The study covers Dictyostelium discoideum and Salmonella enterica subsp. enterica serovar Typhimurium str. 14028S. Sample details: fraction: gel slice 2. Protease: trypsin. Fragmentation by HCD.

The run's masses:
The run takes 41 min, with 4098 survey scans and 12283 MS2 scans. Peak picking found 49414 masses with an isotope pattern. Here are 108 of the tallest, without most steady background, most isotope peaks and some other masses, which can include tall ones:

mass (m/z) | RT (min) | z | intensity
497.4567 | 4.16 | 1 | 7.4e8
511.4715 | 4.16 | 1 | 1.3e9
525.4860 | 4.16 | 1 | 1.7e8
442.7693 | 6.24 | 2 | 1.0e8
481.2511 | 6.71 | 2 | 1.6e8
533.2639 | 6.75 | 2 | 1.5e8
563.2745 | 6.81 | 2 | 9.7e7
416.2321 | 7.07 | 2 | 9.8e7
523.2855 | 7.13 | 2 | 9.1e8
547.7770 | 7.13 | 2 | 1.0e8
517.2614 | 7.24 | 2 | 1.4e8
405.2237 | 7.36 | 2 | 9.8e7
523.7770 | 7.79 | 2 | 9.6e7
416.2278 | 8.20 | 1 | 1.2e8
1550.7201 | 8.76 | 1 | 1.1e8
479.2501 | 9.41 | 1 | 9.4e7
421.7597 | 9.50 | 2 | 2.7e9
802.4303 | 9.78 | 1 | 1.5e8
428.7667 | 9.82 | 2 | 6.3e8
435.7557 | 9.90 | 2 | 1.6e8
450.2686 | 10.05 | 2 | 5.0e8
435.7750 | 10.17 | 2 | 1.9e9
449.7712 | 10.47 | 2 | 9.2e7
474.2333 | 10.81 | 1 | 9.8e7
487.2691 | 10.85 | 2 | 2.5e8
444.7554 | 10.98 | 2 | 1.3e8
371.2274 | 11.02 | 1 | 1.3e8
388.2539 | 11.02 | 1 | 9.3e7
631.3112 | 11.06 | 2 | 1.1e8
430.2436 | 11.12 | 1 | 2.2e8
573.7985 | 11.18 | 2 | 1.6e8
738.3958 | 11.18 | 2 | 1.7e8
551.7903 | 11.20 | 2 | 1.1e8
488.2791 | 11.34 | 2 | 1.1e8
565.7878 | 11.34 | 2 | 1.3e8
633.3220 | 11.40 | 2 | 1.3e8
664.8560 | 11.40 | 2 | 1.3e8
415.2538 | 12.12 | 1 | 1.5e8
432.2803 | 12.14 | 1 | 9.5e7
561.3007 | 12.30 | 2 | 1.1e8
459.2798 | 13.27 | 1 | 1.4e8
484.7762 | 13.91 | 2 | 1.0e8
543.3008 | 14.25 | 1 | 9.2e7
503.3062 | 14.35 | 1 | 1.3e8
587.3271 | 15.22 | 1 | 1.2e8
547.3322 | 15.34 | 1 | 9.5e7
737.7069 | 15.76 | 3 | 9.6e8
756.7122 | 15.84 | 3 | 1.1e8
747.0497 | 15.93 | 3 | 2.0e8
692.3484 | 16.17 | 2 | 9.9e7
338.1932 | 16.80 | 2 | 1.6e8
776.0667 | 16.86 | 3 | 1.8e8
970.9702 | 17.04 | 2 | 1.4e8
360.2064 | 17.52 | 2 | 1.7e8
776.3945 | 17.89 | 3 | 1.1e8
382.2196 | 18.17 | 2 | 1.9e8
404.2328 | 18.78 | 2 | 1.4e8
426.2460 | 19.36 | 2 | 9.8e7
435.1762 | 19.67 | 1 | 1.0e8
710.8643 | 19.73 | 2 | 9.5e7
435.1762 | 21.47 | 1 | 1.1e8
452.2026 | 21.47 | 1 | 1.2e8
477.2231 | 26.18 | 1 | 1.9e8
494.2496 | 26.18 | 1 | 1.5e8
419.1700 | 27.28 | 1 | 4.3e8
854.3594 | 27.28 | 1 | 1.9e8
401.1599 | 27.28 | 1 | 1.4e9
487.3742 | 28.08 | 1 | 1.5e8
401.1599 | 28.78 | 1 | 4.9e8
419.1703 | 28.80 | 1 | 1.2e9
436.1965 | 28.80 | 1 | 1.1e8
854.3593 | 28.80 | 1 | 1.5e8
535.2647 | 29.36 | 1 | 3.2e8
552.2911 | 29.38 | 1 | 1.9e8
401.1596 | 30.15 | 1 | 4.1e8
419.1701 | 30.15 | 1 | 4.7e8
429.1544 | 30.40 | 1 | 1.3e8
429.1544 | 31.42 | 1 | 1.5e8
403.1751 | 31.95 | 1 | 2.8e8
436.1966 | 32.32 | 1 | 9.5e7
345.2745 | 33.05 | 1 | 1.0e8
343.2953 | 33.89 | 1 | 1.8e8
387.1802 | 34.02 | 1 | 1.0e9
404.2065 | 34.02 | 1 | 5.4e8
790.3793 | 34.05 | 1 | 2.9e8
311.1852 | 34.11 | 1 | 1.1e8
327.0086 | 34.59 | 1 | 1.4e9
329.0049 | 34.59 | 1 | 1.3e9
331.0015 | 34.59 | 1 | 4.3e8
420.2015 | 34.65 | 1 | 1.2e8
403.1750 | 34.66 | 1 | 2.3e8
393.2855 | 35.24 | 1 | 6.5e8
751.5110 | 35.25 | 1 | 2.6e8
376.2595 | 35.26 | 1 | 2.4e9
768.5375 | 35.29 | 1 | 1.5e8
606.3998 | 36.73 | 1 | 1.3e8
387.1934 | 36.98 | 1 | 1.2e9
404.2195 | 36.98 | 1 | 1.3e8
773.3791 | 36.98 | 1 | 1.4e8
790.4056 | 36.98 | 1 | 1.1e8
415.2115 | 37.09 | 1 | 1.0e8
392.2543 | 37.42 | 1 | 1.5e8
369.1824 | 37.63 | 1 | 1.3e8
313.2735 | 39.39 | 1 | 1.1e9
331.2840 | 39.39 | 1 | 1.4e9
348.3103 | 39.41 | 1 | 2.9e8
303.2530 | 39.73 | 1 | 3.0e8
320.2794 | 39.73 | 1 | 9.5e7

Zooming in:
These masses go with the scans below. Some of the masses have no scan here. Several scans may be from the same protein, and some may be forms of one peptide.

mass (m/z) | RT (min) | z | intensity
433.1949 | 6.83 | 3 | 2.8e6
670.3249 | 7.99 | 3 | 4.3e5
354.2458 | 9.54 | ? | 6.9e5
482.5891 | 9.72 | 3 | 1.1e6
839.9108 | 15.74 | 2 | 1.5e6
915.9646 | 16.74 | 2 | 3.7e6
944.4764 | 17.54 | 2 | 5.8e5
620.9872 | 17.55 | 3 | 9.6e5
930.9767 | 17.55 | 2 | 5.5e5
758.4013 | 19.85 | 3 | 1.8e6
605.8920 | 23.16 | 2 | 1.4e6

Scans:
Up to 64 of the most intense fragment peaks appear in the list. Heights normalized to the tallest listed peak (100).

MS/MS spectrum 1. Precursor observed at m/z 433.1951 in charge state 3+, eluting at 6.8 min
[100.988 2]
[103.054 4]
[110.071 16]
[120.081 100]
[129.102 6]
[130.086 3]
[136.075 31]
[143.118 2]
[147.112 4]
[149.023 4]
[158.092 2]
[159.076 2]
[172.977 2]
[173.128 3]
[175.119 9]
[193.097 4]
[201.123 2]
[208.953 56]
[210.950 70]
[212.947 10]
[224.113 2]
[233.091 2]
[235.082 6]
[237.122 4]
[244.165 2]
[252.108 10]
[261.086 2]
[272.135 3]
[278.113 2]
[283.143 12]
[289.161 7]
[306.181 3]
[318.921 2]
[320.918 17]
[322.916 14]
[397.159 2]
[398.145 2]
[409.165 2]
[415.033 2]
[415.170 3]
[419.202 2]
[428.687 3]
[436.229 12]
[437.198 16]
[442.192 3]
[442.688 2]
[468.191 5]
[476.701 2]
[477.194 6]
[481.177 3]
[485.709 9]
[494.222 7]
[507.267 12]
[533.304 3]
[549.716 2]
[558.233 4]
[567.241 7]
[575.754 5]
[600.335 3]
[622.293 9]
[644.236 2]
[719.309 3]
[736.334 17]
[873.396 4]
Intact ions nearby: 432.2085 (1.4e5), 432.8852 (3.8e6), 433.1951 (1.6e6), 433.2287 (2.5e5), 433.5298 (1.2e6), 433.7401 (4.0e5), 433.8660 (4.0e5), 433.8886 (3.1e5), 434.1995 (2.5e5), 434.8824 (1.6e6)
Plausible peptides:
- FYNHNDAFNR (firm)
Protein: Poly [ADP-ribose] polymerase (DDB_G0289141, Q54HY5)
Peak assignments: 175.119 [y1]; 289.161 [y2]; 436.229 [y3]; 507.267 [y4]; 622.293 [y5]; 736.334 [y6]; 873.396 [y7]; 437.198 [y7^2+]; 494.222 [y8^2+]; 575.754 [y9^2+]; 158.092 [y1-17]; 272.135 [y2-17]; 419.202 [y3-17]; 719.309 [y6-17]; 428.687 [y7-17^2+]; 485.709 [y8-17^2+]; 567.241 [y9-17^2+]; 283.143 [a2]; 224.113 [internal NH-28]; 252.108 [internal NH]; 278.113 [internal YN]; 415.170 [internal YNH]; 481.177 [internal NHND]; 110.071 [imm(H)]; 120.081 [imm(F)]; 136.075 [imm(Y)]

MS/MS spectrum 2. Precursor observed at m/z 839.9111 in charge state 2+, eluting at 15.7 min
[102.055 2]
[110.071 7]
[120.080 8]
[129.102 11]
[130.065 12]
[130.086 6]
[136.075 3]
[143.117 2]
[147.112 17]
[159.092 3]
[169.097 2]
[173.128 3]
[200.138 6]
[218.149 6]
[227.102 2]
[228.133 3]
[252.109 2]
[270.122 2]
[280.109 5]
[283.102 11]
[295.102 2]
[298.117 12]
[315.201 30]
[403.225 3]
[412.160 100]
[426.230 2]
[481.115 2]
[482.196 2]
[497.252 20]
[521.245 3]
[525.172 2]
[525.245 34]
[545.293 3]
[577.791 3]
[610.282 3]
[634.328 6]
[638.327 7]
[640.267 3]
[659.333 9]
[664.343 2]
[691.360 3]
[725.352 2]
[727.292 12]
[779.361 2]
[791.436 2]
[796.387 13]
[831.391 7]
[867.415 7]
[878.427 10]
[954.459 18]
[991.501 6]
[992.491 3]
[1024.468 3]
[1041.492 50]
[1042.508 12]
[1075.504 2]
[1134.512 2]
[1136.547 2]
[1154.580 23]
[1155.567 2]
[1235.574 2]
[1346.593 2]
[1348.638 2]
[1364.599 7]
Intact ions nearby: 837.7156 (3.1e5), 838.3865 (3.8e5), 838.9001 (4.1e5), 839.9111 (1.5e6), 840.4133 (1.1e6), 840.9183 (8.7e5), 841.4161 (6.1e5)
Plausible peptides:
- (-17.03)-QWNLLSSAHNTEPAK (firm)
Protein: Poly [ADP-ribose] polymerase (DDB_G0289141, Q54HY5)
Peak assignments: 147.112 [y1]; 218.149 [y2]; 315.201 [y3]; 545.293 [y5]; 659.333 [y6]; 796.387 [y7]; 867.415 [y8]; 954.459 [y9]; 1041.492 [y10]; 521.245 [y10^2+]; 1154.580 [y11]; 577.791 [y11^2+]; 634.328 [y12^2+]; 691.360 [y13^2+]; 298.117 [b2]; 412.160 [b3]; 525.245 [b4]; 638.327 [b5]; 725.352 [b6]; 1134.512 [b10]; 1235.574 [b11]; 1364.599 [b12]; 129.102 [y1-18]; 130.086 [y1-17]; 200.138 [y2-18]; 426.230 [y4-18]; 779.361 [y7-17]; 1024.468 [y10-17]; 1136.547 [y11-18]; 280.109 [b2-18]; 1346.593 [b12-18]; 270.122 [a2]; 831.391 [prec-17^2+]; 169.097 [internal PA]; 227.102 [internal EP]; 228.133 [internal NL]; 252.109 [internal HN]; 482.196 [internal HNTE]; 102.055 [imm(E)]; 110.071 [imm(H)]; 159.092 [imm(W)]

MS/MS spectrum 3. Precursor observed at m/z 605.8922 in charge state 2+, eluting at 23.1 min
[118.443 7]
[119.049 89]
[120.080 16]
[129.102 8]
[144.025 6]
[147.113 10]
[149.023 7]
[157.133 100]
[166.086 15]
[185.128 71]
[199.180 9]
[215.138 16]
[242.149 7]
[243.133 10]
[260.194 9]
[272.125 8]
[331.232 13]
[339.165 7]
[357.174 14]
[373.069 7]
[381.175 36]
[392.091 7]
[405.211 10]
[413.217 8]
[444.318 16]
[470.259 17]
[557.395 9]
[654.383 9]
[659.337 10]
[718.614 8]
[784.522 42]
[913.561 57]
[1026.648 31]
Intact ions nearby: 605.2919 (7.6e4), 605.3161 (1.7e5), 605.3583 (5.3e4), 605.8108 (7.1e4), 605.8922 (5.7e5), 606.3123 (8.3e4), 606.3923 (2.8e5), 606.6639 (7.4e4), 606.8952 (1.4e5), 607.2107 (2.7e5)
Plausible peptides:
- ALIENLLLALK (firm)
Protein: Poly [ADP-ribose] polymerase (DDB_G0289141, Q54HY5)
Peak assignments: 147.113 [y1]; 260.194 [y2]; 331.232 [y3]; 444.318 [y4]; 557.395 [y5]; 784.522 [y7]; 913.561 [y8]; 1026.648 [y9]; 185.128 [b2]; 654.383 [b6]; 129.102 [y1-18]; 157.133 [a2]; 215.138 [internal IE-28]; 243.133 [internal IE]; 339.165 [internal IEN-18]; 357.174 [internal IEN]; 470.259 [internal LIEN]

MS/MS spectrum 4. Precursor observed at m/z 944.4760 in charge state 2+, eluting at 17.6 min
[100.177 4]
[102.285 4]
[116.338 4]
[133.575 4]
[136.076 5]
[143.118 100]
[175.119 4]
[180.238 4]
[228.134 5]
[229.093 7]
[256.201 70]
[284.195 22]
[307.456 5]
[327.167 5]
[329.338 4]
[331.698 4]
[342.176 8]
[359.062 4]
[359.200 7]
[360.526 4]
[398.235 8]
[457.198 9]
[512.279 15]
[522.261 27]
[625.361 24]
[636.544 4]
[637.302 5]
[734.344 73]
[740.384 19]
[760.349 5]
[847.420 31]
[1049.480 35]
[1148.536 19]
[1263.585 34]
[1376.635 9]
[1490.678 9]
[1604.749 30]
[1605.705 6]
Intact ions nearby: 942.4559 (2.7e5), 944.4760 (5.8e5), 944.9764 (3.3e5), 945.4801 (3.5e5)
Plausible peptides:
- (+57.02)-IINNLDVSDIPDYSPR (fair)
Protein: Poly [ADP-ribose] polymerase (DDB_G0289141, Q54HY5), if the peptide is right
Peak assignments: 175.119 [y1]; 359.200 [y3]; 522.261 [y4]; 637.302 [y5]; 734.344 [y6]; 847.420 [y7]; 1049.480 [y9]; 1148.536 [y10]; 1263.585 [y11]; 1376.635 [y12]; 1490.678 [y13]; 1604.749 [y14]; 284.195 [b2]; 398.235 [b3]; 512.279 [b4]; 625.361 [b5]; 740.384 [b6]; 342.176 [y3-17]; 143.118 [a1]; 256.201 [a2]; 228.134 [internal IN]; 229.093 [internal NN]; 457.198 [internal NNLD]; 136.076 [imm(Y)]

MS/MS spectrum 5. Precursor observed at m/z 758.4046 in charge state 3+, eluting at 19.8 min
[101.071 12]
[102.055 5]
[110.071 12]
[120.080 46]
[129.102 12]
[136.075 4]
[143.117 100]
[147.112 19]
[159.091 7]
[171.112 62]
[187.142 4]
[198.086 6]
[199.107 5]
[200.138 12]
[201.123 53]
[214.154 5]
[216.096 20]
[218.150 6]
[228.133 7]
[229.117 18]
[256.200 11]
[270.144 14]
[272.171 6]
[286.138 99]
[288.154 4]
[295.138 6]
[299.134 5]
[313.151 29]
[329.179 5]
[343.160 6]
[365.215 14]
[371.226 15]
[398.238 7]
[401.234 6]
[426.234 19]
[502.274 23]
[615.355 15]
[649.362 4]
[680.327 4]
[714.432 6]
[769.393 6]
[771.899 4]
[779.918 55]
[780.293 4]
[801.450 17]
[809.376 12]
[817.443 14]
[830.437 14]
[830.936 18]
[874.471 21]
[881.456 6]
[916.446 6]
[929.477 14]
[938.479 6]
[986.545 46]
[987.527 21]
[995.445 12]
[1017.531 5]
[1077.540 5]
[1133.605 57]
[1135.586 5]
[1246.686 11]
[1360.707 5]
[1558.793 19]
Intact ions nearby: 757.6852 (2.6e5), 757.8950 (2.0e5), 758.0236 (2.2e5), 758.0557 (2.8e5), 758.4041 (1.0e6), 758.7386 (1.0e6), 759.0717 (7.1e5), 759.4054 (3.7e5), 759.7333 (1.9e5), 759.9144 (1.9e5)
Plausible peptides:
- GLDINTTPTNIFGQSVLHFAK (firm)
Protein: Poly [ADP-ribose] polymerase (DDB_G0289141, Q54HY5)
Peak assignments: 147.112 [y1]; 218.150 [y2]; 365.215 [y3]; 502.274 [y4]; 615.355 [y5]; 714.432 [y6]; 801.450 [y7]; 401.234 [y7^2+]; 986.545 [y9]; 1133.605 [y10]; 1246.686 [y11]; 779.918 [y14^2+]; 830.437 [y15^2+]; 171.112 [b2]; 286.138 [b3]; 129.102 [y1-18]; 200.138 [y2-18]; 201.123 [y2-17]; 929.477 [y17-17^2+]; 143.117 [a2]; 198.086 [internal NT-18]; 199.107 [internal TP]; 216.096 [internal NT]; 228.133 [internal IN]; 229.117 [internal LD]; 295.138 [internal PTN-18]; 313.151 [internal PTN]; 329.179 [internal INT]; 343.160 [internal DIN]; 426.234 [internal PTNI]; 101.071 [imm(Q)]; 110.071 [imm(H)]; 120.080 [imm(F)]; 830.936 [y15^2+ isotope]

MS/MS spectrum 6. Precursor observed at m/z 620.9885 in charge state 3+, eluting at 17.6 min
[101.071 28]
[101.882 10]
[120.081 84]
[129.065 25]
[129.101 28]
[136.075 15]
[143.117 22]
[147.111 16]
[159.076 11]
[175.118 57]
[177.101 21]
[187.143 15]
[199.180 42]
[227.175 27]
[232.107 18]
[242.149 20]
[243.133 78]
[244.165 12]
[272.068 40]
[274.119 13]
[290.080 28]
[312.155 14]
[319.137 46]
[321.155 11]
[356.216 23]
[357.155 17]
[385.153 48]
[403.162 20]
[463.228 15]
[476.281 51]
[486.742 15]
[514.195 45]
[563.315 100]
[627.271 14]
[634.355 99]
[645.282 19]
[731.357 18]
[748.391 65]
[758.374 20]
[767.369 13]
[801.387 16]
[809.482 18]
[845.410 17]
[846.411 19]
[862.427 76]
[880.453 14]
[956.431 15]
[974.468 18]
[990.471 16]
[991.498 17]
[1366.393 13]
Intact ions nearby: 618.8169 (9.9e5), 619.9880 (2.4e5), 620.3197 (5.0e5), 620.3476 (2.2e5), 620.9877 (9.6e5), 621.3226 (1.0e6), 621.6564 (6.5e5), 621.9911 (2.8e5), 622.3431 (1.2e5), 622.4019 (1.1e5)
Plausible peptides:
- EC(+57.02)LELLLQNNASTSLR (firm)
Protein: Poly [ADP-ribose] polymerase (DDB_G0289141, Q54HY5)
Peak assignments: 175.118 [y1]; 476.281 [y4]; 563.315 [y5]; 634.355 [y6]; 748.391 [y7]; 862.427 [y8]; 290.080 [b2]; 403.162 [b3]; 645.282 [b5]; 758.374 [b6]; 731.357 [y7-17]; 845.410 [y8-17]; 486.742 [y9-18^2+]; 272.068 [b2-18]; 385.153 [b3-18]; 514.195 [b4-18]; 627.271 [b5-18]; 159.076 [internal AS]; 199.180 [internal LL-28]; 227.175 [internal LL]; 242.149 [internal LQ]; 243.133 [internal LE]; 274.119 [internal C(+57.02)L]; 356.216 [internal LEL]; 101.071 [imm(Q)]

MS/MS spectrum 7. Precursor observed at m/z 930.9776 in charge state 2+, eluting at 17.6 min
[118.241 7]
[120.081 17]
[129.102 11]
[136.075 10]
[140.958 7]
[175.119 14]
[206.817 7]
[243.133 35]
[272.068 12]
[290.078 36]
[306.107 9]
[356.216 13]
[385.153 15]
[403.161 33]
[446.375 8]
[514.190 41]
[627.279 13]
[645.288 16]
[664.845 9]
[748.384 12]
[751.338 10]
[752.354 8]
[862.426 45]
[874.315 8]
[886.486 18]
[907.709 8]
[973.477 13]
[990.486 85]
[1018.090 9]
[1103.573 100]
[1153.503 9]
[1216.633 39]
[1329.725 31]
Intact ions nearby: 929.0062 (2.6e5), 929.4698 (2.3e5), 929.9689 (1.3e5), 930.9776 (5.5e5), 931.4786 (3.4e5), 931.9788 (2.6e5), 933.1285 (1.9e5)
Same neutral mass as scan 6, at another charge and at about the same time. Recurring here: scan 6's b2, b3, b5, y1, y7 and y8.
Plausible peptides:
- EC(+57.02)LELLLQNNASTSLR (firm)
Protein: Poly [ADP-ribose] polymerase (DDB_G0289141, Q54HY5)
Peak assignments: 175.119 [y1]; 748.384 [y7]; 862.426 [y8]; 990.486 [y9]; 1103.573 [y10]; 1216.633 [y11]; 1329.725 [y12]; 290.078 [b2]; 403.161 [b3]; 645.288 [b5]; 973.477 [y9-17]; 272.068 [b2-18]; 385.153 [b3-18]; 514.190 [b4-18]; 627.279 [b5-18]; 243.133 [internal LE]; 356.216 [internal LEL]

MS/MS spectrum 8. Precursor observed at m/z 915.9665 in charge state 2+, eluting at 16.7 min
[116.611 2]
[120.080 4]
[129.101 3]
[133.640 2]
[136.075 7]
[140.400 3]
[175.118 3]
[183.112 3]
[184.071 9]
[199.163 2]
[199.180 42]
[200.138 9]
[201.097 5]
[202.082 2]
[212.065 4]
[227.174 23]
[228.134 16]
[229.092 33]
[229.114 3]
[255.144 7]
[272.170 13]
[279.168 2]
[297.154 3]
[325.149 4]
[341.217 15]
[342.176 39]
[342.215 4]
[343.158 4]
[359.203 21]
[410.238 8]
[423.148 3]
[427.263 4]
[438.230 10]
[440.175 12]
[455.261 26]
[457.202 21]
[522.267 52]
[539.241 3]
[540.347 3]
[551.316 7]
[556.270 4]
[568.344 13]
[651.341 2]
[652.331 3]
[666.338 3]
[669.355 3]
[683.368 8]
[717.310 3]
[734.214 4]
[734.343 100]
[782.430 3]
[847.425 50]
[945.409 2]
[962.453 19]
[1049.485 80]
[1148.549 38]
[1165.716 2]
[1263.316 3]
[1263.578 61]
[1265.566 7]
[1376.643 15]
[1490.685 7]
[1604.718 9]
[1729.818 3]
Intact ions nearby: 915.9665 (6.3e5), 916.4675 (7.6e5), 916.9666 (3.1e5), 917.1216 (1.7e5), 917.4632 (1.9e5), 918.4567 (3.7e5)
Plausible peptides:
- IINNLDVSDIPDYSPR (firm)
Protein: Poly [ADP-ribose] polymerase (DDB_G0289141, Q54HY5)
Peak assignments: 175.118 [y1]; 272.170 [y2]; 359.203 [y3]; 522.267 [y4]; 734.343 [y6]; 847.425 [y7]; 962.453 [y8]; 1049.485 [y9]; 1148.549 [y10]; 1263.578 [y11]; 227.174 [b2]; 341.217 [b3]; 455.261 [b4]; 568.344 [b5]; 683.368 [b6]; 782.430 [b7]; 255.144 [y2-17]; 342.176 [y3-17]; 717.310 [y6-17]; 438.230 [b4-17]; 551.316 [b5-17]; 666.338 [b6-17]; 199.180 [a2]; 427.263 [a4]; 540.347 [a5]; 200.138 [internal IN-28]; 201.097 [internal NN-28]; 228.134 [internal IN]; 229.092 [internal NN]; 343.158 [internal NLD]; 457.202 [internal NNLD]; 136.075 [imm(Y)]

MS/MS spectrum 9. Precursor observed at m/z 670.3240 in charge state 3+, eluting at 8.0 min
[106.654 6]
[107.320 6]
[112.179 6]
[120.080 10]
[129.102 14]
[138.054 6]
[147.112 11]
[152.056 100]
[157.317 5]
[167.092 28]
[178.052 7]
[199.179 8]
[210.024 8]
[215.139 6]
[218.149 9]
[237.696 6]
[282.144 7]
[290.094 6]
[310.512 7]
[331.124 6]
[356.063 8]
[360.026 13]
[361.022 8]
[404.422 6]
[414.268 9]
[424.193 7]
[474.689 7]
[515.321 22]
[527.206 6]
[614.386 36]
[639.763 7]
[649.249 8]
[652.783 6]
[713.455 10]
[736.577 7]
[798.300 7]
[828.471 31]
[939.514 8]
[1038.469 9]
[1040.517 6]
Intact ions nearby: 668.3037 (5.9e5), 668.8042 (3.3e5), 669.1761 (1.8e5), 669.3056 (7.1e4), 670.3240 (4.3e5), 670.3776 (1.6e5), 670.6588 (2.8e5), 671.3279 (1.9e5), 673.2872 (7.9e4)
Plausible peptides:
- QGHTPENSDSQDVVTGPIK (good)
Protein: Poly [ADP-ribose] polymerase (DDB_G0289141, Q54HY5)
Peak assignments: 147.112 [y1]; 414.268 [y4]; 515.321 [y5]; 614.386 [y6]; 713.455 [y7]; 828.471 [y8]; 424.193 [b4]; 527.206 [b10^2+]; 129.102 [y1-18]; 939.514 [y9-17]; 474.689 [b9-18^2+]; 639.763 [b12-18^2+]; 331.124 [internal ENS]

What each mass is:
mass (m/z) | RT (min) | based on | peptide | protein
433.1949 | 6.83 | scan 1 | FYNHNDAFNR | Poly [ADP-ribose] polymerase (Q54HY5)
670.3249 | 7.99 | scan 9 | QGHTPENSDSQDVVTGPIK | Poly [ADP-ribose] polymerase (Q54HY5)
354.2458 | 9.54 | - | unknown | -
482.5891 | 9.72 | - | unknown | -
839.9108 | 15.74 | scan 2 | (-17.03)-QWNLLSSAHNTEPAK | Poly [ADP-ribose] polymerase (Q54HY5)
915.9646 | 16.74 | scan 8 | IINNLDVSDIPDYSPR | Poly [ADP-ribose] polymerase (Q54HY5)
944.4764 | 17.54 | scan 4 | (+57.02)-IINNLDVSDIPDYSPR (uncertain) | Poly [ADP-ribose] polymerase (Q54HY5), if the peptide is right
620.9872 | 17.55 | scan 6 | EC(+57.02)LELLLQNNASTSLR | Poly [ADP-ribose] polymerase (Q54HY5)
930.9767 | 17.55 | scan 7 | EC(+57.02)LELLLQNNASTSLR | Poly [ADP-ribose] polymerase (Q54HY5)
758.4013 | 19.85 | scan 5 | GLDINTTPTNIFGQSVLHFAK | Poly [ADP-ribose] polymerase (Q54HY5)
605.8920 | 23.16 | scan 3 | ALIENLLLALK | Poly [ADP-ribose] polymerase (Q54HY5)

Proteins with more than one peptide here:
- Scans 1, 2, 3, 5, 6, 7, 8 and 9: 7 peptides of Poly [ADP-ribose] polymerase (DDB_G0289141, Q54HY5). These scans cover residues 1133-1151, 1199-1214, 1277-1292, 1306-1315, 1338-1352, 1425-1445 and 1787-1797 of its 1803 residues. Scan 4 may belong here too.